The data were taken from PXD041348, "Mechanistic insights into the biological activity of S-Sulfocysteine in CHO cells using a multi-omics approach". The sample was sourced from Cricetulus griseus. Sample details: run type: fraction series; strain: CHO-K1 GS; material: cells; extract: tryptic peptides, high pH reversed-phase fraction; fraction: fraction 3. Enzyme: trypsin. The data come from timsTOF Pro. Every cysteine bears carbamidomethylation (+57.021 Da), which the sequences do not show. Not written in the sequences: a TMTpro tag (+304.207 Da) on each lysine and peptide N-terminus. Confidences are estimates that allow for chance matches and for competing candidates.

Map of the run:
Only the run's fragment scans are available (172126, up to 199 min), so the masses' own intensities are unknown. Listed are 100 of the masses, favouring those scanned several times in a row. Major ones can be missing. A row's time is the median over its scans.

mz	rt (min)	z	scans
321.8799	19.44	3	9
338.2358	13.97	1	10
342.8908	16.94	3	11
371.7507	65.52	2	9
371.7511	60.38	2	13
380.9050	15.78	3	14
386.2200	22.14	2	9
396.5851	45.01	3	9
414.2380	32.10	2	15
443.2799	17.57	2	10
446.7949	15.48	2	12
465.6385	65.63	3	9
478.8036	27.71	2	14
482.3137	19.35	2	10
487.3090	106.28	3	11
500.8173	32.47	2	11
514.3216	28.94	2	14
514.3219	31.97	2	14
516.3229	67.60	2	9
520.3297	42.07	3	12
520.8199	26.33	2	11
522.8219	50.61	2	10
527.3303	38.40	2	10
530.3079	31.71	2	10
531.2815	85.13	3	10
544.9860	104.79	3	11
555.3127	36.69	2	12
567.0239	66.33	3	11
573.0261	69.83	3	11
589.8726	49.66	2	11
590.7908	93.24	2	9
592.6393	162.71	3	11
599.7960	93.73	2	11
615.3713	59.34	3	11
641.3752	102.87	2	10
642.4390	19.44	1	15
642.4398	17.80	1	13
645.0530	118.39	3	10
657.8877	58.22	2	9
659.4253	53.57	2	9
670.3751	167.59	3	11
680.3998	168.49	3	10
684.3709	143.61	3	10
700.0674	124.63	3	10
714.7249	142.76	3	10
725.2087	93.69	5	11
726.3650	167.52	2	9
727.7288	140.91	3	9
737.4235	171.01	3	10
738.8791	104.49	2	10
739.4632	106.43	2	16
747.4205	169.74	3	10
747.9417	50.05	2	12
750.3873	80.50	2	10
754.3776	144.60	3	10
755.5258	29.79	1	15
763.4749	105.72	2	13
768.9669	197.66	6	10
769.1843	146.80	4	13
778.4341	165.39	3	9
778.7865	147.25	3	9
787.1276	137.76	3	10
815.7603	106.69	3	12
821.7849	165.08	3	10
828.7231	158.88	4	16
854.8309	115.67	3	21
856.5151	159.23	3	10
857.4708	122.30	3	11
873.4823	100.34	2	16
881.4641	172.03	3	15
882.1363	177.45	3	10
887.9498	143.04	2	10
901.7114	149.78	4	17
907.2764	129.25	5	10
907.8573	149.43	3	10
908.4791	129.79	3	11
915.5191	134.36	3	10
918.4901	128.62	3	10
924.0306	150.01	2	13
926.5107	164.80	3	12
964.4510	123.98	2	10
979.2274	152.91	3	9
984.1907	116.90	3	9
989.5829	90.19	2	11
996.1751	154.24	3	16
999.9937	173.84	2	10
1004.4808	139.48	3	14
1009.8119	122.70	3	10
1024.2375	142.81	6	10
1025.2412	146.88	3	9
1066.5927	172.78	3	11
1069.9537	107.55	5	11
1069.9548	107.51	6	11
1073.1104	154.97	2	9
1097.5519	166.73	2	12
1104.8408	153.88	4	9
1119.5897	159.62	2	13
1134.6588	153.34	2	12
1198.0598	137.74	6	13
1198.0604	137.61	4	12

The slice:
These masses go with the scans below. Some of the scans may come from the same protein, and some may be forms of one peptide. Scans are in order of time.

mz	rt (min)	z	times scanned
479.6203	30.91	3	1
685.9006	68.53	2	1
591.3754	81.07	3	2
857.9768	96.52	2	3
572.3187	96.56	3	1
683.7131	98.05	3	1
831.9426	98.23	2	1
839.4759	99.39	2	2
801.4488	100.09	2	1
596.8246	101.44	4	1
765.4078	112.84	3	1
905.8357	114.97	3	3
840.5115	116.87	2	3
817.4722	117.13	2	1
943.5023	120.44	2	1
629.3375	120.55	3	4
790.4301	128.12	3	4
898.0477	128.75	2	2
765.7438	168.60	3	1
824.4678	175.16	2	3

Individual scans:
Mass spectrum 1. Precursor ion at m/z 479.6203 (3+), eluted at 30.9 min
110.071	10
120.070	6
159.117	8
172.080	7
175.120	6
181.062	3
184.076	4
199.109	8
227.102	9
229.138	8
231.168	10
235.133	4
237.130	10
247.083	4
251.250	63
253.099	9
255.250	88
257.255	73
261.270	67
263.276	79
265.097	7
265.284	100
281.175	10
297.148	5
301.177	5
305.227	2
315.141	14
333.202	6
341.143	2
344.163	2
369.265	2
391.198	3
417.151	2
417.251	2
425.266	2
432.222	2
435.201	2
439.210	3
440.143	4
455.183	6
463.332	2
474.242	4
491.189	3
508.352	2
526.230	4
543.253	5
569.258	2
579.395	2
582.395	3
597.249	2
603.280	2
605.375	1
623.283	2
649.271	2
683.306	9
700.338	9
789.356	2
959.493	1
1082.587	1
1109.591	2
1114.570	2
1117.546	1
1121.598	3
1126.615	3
Interpreted peaks: 175.120 -> y1 +R | 474.242 -> y4 +NNA | 603.280 -> y5 +E | 700.338 -> y6 +P | 369.265 -> b1²⁺ +K | 683.306 -> y6-NH3
Proposed peptides:
1) KPENNAR	0.60
From: Dynein light intermediate chain (H671_4g11983, A0A061I5B8), if the peptide is right

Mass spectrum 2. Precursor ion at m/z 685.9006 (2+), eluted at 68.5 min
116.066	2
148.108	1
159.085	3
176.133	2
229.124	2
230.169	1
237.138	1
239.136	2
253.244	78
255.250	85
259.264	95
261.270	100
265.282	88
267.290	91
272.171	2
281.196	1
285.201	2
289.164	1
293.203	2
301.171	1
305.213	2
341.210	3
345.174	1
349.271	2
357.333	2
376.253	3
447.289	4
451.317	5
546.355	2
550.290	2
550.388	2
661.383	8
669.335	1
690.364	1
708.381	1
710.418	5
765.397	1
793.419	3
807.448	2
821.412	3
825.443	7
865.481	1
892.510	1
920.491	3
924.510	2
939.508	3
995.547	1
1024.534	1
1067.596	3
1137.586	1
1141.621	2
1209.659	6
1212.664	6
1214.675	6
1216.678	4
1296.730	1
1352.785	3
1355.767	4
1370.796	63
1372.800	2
Interpreted peaks: 451.317 -> y1 +K | 550.388 -> y2 +V | 710.418 -> y3 +C | 825.443 -> y4 +D | 924.510 -> y5 +V | 995.547 -> y6 +A | 376.253 -> b1 +A | 447.289 -> b2 +A | 546.355 -> b3 +V | 661.383 -> b4 +D | 821.412 -> b5 +C | 920.491 -> b6 +V | 793.419 -> a5 | 1370.796 -> parent | 305.213 -> intact tag
Proposed peptides:
1) AAVDCVK	0.80
From: Protein disulfide-isomerase A5 (H671_4g11747, A0A061I5T5), if the peptide is right

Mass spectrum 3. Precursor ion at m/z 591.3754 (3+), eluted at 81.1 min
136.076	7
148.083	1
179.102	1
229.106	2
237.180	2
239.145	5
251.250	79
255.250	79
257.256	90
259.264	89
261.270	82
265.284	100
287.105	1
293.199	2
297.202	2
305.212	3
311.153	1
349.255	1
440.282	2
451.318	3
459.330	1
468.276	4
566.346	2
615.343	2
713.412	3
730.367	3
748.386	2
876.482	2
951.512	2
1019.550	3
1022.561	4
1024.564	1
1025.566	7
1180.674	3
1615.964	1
Interpreted peaks: nothing assigned
Proposed peptides: no reliable match

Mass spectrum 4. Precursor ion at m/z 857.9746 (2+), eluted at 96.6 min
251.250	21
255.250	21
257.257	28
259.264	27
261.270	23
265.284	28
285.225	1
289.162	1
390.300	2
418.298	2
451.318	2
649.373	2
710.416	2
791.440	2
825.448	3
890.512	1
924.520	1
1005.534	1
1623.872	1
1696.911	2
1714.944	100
Interpreted peaks: 451.318 -> y1 +K | 710.416 -> y3 +CV | 825.448 -> y4 +D | 924.520 -> y5 +V | 418.298 -> b1 +I | 649.373 -> b3 +AC | 791.440 -> b5 +AA | 890.512 -> b6 +V | 1005.534 -> b7 +D | 390.300 -> a1 | 1714.944 -> parent
Proposed peptides:
1) IACAAVDCVK	0.90
From: Protein disulfide-isomerase A5 (H671_4g11747, A0A061I5T5)

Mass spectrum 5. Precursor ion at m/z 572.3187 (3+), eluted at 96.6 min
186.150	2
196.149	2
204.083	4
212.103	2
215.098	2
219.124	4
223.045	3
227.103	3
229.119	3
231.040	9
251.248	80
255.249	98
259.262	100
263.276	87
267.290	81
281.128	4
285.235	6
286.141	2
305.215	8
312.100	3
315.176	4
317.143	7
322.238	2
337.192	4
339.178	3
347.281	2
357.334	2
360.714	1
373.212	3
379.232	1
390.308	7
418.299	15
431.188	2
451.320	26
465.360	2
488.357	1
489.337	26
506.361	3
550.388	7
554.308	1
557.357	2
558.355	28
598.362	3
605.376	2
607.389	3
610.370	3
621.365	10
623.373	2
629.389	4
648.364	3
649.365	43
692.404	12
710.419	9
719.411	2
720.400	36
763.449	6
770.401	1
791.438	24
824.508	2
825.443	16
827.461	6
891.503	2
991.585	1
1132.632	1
The same neutral mass as scan 4, in a different charge state and at about the same time. Shared peaks include that scan's b1, b3, b5, y1, y3 and y4.
Interpreted peaks: 451.320 -> y1 +K | 550.388 -> y2 +V | 710.419 -> y3 +C | 825.443 -> y4 +D | 418.299 -> b1 +I | 489.337 -> b2 +A | 649.365 -> b3 +C | 720.400 -> b4 +A | 791.438 -> b5 +A | 692.404 -> y3-H2O | 390.308 -> a1 | 621.365 -> a3 | 763.449 -> a5 | 286.141 -> internal AVD | 305.215 -> intact tag
Proposed peptides:
1) IACAAVDCVK	0.99
From: Protein disulfide-isomerase A5 (H671_4g11747, A0A061I5T5)

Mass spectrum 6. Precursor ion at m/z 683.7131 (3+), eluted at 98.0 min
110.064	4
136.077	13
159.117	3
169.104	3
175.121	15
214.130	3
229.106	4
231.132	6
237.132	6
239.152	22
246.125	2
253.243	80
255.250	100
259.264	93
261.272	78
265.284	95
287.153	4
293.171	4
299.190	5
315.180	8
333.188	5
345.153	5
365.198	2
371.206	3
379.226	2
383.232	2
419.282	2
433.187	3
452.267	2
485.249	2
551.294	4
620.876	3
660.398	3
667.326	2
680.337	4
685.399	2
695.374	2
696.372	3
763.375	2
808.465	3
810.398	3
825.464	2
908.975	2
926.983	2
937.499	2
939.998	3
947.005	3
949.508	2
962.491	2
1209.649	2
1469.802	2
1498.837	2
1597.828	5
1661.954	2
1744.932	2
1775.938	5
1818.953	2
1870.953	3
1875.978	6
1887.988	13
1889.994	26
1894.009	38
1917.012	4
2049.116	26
Interpreted peaks: 175.121 -> y1 +R | 551.294 -> y4 +YNV | 680.337 -> y5 +E | 1597.828 -> y10 | 695.374 -> b3 +FEN | 808.465 -> b4 +I | 620.876 -> b5²⁺ +K | 685.399 -> b6²⁺ +E | 1498.837 -> b7 +E | 1775.938 -> b9 +YN | 371.206 -> y3-NH3 | 2049.116 -> parent | 136.077 -> imm(Y)
Proposed peptides:
1) FENIKEEYNVR	0.90
From: Protein disulfide-isomerase A5 (H671_4g11747, A0A061I5T5)

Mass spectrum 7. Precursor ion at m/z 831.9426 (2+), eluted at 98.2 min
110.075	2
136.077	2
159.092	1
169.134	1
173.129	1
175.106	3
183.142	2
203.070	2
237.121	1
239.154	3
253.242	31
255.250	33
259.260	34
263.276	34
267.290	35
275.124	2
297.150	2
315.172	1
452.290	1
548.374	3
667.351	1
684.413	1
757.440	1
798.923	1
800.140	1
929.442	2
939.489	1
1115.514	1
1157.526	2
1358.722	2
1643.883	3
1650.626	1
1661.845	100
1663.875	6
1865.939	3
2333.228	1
Interpreted peaks: 548.374 -> y2 +PK | 929.442 -> b6 | 1115.514 -> b7 +W | 136.077 -> imm(Y) | 159.092 -> imm(W)
Proposed peptides:
1) GMYGSEWPK	0.90
From: Glycolipid transfer protein (Gltp, A0A8C2LXM8)

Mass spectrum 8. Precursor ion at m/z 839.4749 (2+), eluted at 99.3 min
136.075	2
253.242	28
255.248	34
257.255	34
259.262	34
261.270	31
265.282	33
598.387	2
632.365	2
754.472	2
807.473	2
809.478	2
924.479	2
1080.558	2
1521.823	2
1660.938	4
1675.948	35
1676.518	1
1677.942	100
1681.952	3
Interpreted peaks: 598.387 -> y2 +FK | 754.472 -> y4 +GV | 632.365 -> b4 | 924.479 -> b6 +YE | 1080.558 -> b8 +GV | 1677.942 -> parent | 136.075 -> imm(Y)
Proposed peptides:
1) NGGVYEGVFK	0.90
From: Ataxin-2 isoform X3 (Atxn2, A0A9J7FYN4)

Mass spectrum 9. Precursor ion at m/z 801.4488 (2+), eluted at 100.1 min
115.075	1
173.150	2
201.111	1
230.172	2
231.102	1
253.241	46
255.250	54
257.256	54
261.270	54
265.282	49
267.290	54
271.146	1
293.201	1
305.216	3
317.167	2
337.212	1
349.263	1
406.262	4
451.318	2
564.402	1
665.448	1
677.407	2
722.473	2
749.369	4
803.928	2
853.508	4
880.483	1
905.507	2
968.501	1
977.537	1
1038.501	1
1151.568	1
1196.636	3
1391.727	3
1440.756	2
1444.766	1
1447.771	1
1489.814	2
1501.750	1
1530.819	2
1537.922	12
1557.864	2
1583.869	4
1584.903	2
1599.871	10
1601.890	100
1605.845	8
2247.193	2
Interpreted peaks: 451.318 -> y1 +K | 564.402 -> y2 +I | 665.448 -> y3 +T | 722.473 -> y4 +G | 853.508 -> y5 +M | 1196.636 -> y8 +PMD | 406.262 -> b1 +T | 749.369 -> b4 +PMD | 1038.501 -> b7 +MGT | 1151.568 -> b8 +I | 1601.890 -> parent | 305.216 -> intact tag
Proposed peptides:
1) TPMDMGTIK	0.90
From: LOW QUALITY PROTEIN: bromodomain-containing protein 4 isoform X2 (Brd4, A0A9J7G3N3)

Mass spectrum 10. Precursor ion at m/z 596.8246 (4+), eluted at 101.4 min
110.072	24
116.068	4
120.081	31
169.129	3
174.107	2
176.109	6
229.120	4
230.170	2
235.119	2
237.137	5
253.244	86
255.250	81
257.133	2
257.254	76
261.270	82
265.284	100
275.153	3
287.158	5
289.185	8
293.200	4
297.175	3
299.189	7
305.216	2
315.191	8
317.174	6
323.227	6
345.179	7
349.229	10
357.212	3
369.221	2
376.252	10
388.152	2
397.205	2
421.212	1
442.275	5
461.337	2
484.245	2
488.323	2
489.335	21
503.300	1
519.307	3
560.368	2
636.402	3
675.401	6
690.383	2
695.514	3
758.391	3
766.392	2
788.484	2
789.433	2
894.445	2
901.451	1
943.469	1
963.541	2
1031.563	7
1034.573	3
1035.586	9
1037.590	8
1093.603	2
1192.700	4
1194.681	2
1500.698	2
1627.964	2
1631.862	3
Interpreted peaks: 376.252 -> b1 +A | 489.335 -> b2 +I | 388.152 -> y3-NH3 | 1037.590 -> y6-H2O | 461.337 -> a2 | 110.072 -> imm(H) | 120.081 -> imm(F) | 305.216 -> intact tag
Proposed peptides:
1) AIPHFTATADAFKDDR	0.60
From: Protein disulfide-isomerase A5 (H671_4g11747, A0A061I5T5), if the peptide is right

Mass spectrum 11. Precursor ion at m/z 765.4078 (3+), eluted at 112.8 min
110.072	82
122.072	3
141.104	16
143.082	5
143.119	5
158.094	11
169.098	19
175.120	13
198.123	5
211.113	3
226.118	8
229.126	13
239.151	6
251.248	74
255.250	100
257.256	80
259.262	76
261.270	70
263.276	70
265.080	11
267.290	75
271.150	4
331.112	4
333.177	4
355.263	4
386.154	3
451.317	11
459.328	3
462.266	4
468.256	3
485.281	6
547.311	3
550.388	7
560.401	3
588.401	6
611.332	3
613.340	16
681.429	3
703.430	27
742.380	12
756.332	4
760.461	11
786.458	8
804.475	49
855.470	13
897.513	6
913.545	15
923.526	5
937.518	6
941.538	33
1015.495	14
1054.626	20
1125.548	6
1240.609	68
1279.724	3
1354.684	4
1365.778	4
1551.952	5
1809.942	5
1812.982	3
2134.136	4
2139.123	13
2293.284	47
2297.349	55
Interpreted peaks: 175.120 -> y1 +R | 485.281 -> y5 | 613.340 -> y7 +GA | 742.380 -> y8 +E | 855.470 -> y9 +L | 1015.495 -> y10 +C | 1240.609 -> y12 +PQ | 588.401 -> b3 +LGI | 703.430 -> b4 +D | 804.475 -> b5 +T | 941.538 -> b6 +H | 1054.626 -> b7 +L | 1279.724 -> b9 +PQ | 1809.942 -> b14 | 158.094 -> y1-NH3 | 229.126 -> y2-NH3 | 468.256 -> y5-NH3 | 1125.548 -> y11-H2O | 786.458 -> b5-H2O | 923.526 -> b6-H2O | 462.266 -> b6-H2O²⁺ | 560.401 -> a3 | 913.545 -> a6 | 226.118 -> internal GAP | 110.072 -> imm(H)
Proposed peptides:
1) LGIDTHLPQCLEGAPAAAR	0.99
From: ubiquitinyl hydrolase 1 (Usp36, A0A8C2MV67)

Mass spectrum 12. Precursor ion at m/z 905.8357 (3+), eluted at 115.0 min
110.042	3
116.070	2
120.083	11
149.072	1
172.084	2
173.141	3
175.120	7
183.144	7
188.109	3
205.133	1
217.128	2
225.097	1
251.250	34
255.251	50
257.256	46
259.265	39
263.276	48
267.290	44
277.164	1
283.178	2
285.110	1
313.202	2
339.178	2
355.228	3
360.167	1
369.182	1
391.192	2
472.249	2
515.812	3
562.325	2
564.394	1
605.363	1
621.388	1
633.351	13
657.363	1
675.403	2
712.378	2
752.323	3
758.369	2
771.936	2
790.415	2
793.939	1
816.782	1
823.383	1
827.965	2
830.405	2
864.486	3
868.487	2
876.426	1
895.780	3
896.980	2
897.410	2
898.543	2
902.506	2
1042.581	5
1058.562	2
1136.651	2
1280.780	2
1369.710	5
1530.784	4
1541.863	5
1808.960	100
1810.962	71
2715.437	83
Interpreted peaks: 175.120 -> y1 +R | 1541.863 -> y11 | 827.965 -> y12²⁺ +L | 562.325 -> b2 +QE | 633.351 -> b3 +A | 369.182 -> y3-H2O | 605.363 -> a3 | 120.083 -> imm(F)
Proposed peptides:
1) QEAPPSFLPPEASQLKPDR	0.90
From: receptor protein-tyrosine kinase (I79_020426, G3IA10)

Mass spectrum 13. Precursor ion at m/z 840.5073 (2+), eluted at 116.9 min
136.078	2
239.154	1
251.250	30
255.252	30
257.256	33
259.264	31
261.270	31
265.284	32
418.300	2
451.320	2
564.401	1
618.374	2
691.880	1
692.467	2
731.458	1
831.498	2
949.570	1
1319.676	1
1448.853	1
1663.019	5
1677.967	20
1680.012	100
Interpreted peaks: 451.320 -> y1 +K | 564.401 -> y2 +L | 692.467 -> y3 +Q | 949.570 -> y5 +QE | 418.300 -> b1 +L | 618.374 -> b3 +AE | 731.458 -> b4 +L | 831.498 -> parent-H2O²⁺ | 1680.012 -> parent
Proposed peptides:
1) LAELQEQLK	0.90
From: LOW QUALITY PROTEIN: bromodomain-containing protein 4 isoform X2 (Brd4, A0A9J7G3N3)

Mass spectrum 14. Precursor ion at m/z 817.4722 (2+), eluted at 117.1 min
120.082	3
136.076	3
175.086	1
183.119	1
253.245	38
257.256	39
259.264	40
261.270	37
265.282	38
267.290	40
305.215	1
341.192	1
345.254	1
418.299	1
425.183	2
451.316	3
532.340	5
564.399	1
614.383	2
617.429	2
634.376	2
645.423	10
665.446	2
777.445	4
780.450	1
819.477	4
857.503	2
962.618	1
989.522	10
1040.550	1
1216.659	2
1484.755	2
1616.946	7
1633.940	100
Interpreted peaks: 451.316 -> y1 +K | 614.383 -> y2 +Y | 777.445 -> y3 +Y | 989.522 -> y5 +PD | 1216.659 -> y7 +NL | 418.299 -> b1 +L | 532.340 -> b2 +N | 645.423 -> b3 +L | 857.503 -> b5 +PD | 617.429 -> a3 | 1633.940 -> parent | 136.076 -> imm(Y) | 305.215 -> intact tag
Proposed peptides:
1) LNLPDYYK	0.90
From: LOW QUALITY PROTEIN: bromodomain-containing protein 4 isoform X2 (Brd4, A0A9J7G3N3)

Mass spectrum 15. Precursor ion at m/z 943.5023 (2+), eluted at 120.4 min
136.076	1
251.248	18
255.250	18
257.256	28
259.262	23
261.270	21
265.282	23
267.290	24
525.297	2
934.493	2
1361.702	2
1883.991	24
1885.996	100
Interpreted peaks: 1361.702 -> y8 | 525.297 -> b2 +GY | 934.493 -> parent-H2O²⁺ | 1885.996 -> parent | 136.076 -> imm(Y)
Proposed peptides:
1) GYPTICYFEK	0.60
From: Protein disulfide-isomerase A5 (H671_4g11747, A0A061I5T5), if the peptide is right

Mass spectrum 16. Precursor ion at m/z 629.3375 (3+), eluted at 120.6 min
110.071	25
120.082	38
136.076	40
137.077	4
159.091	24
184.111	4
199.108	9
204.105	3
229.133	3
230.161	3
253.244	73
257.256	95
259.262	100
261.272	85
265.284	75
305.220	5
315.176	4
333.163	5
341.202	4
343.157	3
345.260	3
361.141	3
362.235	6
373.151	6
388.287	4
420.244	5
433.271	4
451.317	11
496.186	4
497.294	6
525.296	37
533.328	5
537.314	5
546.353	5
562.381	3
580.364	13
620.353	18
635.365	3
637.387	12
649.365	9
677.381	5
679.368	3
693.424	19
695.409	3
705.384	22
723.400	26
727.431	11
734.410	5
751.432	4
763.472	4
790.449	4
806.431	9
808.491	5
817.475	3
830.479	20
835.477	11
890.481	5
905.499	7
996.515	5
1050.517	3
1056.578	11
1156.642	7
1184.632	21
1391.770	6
Interpreted peaks: 451.317 -> y1 +K | 580.364 -> y2 +E | 727.431 -> y3 +F | 890.481 -> y4 +Y | 1050.517 -> y5 +C | 362.235 -> b1 +G | 525.296 -> b2 +Y | 723.400 -> b4 +PT | 996.515 -> b6 +IC | 705.384 -> b4-H2O | 120.082 -> imm(F) | 136.076 -> imm(Y)
Proposed peptides:
1) GYPTICYFEK	0.99
From: Protein disulfide-isomerase A5 (H671_4g11747, A0A061I5T5)

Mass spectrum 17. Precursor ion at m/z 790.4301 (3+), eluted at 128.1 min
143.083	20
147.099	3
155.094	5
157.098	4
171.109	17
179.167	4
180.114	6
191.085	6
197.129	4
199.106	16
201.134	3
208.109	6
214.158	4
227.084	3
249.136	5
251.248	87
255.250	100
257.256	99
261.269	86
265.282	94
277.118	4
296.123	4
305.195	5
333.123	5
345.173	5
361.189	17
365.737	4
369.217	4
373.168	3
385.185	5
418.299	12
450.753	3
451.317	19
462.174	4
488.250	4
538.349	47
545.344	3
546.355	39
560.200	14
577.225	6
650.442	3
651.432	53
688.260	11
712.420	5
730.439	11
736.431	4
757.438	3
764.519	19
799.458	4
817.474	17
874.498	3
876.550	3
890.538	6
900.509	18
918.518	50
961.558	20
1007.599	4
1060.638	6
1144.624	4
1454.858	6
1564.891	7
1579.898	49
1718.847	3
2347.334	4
Interpreted peaks: 451.317 -> y1 +K | 538.349 -> y2 +S | 651.432 -> y3 +L | 764.519 -> y4 +L | 1007.599 -> y6 +DQ | 418.299 -> b1 +L | 546.355 -> b2 +Q | 730.439 -> b4 +PS | 817.474 -> b5 +S | 918.518 -> b6 +T | 1144.624 -> b8 +PE | 1718.847 -> b13 | 712.420 -> b4-H2O | 799.458 -> b5-H2O | 900.509 -> b6-H2O | 373.168 -> internal PSST | 560.200 -> internal PESMD | 688.260 -> internal PESMDQ
Proposed peptides:
1) LQPSSTPESMDQLLSK	0.99
From: Ataxin-2 isoform X3 (Atxn2, A0A9J7FYN4)

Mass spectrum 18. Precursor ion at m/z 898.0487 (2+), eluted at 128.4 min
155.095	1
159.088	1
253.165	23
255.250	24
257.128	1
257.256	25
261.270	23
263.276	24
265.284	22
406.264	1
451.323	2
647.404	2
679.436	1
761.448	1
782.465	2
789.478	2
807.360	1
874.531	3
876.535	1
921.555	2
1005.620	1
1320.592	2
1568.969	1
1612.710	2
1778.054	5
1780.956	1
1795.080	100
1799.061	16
Interpreted peaks: 451.323 -> y1 +K | 679.436 -> y3 +VE | 921.555 -> y5 +LE | 406.264 -> b1 +T | 647.404 -> b3 +LQ | 761.448 -> b4 +N | 874.531 -> b5 +I | 1795.080 -> parent
Proposed peptides:
1) TLQNILEVEK	0.90
From: Glycolipid transfer protein (Gltp, A0A8C2LXM8)

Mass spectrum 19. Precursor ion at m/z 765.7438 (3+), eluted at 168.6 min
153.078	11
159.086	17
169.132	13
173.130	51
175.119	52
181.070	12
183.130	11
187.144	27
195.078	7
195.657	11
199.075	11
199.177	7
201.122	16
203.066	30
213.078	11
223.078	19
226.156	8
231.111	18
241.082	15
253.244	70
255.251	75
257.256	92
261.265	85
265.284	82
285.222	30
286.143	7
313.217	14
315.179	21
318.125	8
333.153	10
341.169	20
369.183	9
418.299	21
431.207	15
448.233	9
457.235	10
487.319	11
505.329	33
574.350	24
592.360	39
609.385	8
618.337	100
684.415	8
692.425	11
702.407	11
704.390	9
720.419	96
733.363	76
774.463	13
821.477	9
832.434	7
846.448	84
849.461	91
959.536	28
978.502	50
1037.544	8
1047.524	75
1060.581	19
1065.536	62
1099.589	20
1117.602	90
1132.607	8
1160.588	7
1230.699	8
Interpreted peaks: 175.119 -> y1 +R | 448.233 -> y3 +IC | 618.337 -> y5 +GI | 733.363 -> y6 +D | 846.448 -> y7 +L | 959.536 -> y8 +L | 1060.581 -> y9 +T | 1117.602 -> y10 +G | 418.299 -> b1 +L | 505.329 -> b2 +S | 592.360 -> b3 +S | 720.419 -> b4 +Q | 849.461 -> b5 +E | 978.502 -> b6 +E | 1065.536 -> b7 +S | 318.125 -> y2-NH3 | 431.207 -> y3-NH3 | 1099.589 -> y10-H2O | 487.319 -> b2-H2O | 574.350 -> b3-H2O | 702.407 -> b4-H2O | 832.434 -> b5-NH3 | 1047.524 -> b7-H2O | 692.425 -> a4 | 1037.544 -> a7 | 173.130 -> internal SI-CO | 201.122 -> internal SI
Proposed peptides:
1) LSSQEESIGTLLDGIICR	0.99
From: EKC/KEOPS complex subunit TPRKB (H671_8g19559, A0A061HZ40)

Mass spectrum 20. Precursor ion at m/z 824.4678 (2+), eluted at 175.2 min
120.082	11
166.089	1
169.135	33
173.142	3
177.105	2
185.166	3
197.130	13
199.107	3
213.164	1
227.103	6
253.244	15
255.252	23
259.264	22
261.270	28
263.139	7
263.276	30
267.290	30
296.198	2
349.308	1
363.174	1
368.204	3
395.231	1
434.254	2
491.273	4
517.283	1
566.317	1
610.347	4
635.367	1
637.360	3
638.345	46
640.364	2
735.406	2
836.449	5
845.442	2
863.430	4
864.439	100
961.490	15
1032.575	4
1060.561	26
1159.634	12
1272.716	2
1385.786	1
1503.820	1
Interpreted peaks: 166.089 -> y1 +F | 263.139 -> y2 +P | 434.254 -> b1 +E | 491.273 -> b2 +G | 638.345 -> b3 +F | 735.406 -> b4 +P | 864.439 -> b5 +E | 961.490 -> b6 +P | 1060.561 -> b7 +V | 1159.634 -> b8 +V | 1272.716 -> b9 +I | 1385.786 -> b10 +L | 610.347 -> a3 | 836.449 -> a5 | 169.135 -> internal PV-CO | 197.130 -> internal PV | 199.107 -> internal PE-CO | 227.103 -> internal PE | 296.198 -> internal PVV | 120.082 -> imm(F)
Proposed peptides:
1) EGFPEPVVILPF	0.99
From: receptor protein-tyrosine kinase (I79_020426, G3IA10)

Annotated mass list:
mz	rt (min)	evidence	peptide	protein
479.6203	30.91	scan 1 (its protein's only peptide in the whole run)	KPENNAR (uncertain)	Dynein light intermediate chain (A0A061I5B8), if the peptide is right (rests on one peptide)
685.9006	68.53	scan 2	AAVDCVK (uncertain)	Protein disulfide-isomerase A5 (A0A061I5T5), if the peptide is right
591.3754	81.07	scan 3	unlabelled	-
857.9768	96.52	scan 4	IACAAVDCVK	Protein disulfide-isomerase A5 (A0A061I5T5)
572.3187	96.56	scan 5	IACAAVDCVK	Protein disulfide-isomerase A5 (A0A061I5T5)
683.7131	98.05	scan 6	FENIKEEYNVR	Protein disulfide-isomerase A5 (A0A061I5T5)
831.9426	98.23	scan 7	GMYGSEWPK	Gltp
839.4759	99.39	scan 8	NGGVYEGVFK	Atxn2
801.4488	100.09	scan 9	TPMDMGTIK	Brd4
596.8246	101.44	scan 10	AIPHFTATADAFKDDR (uncertain)	Protein disulfide-isomerase A5 (A0A061I5T5), if the peptide is right
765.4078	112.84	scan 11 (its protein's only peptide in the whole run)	LGIDTHLPQCLEGAPAAAR	Usp36 (rests on one peptide)
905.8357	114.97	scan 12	QEAPPSFLPPEASQLKPDR	receptor protein-tyrosine kinase (G3IA10)
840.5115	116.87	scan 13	LAELQEQLK	Brd4
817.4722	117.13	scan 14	LNLPDYYK	Brd4
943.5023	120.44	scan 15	GYPTICYFEK (uncertain)	Protein disulfide-isomerase A5 (A0A061I5T5), if the peptide is right
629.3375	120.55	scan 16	GYPTICYFEK	Protein disulfide-isomerase A5 (A0A061I5T5)
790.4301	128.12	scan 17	LQPSSTPESMDQLLSK	Atxn2
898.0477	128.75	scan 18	TLQNILEVEK	Gltp
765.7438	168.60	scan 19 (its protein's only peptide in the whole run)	LSSQEESIGTLLDGIICR	EKC/KEOPS complex subunit TPRKB (A0A061HZ40) (rests on one peptide)
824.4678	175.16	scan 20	EGFPEPVVILPF	receptor protein-tyrosine kinase (G3IA10)

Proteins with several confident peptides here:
- Scans 4, 5, 6 and 16: 3 peptides of Protein disulfide-isomerase A5 (H671_4g11747, A0A061I5T5). These scans cover residues 273-293 and 507-516 of its 577 residues. Scans 2, 10 and 15 may belong here too.
- Scans 7 and 18: 2 peptides of Glycolipid transfer protein (Gltp, A0A8C2LXM8). These scans cover residues 69-87 of its 209 residues.
- Scans 8 and 17: 2 peptides of Ataxin-2 isoform X3 (Atxn2, A0A9J7FYN4). These scans cover residues 251-260 and 771-786 of its 1280 residues.
- Scans 9, 13 and 14: 3 peptides of LOW QUALITY PROTEIN: bromodomain-containing protein 4 isoform X2 (Brd4, A0A9J7G3N3). These scans cover residues 92-99, 103-111 and 512-520 of its 1404 residues.
- Scans 12 and 20: 2 peptides of receptor protein-tyrosine kinase (I79_020426, G3IA10). These scans cover residues 801-812 and 1083-1101 of its 1566 residues.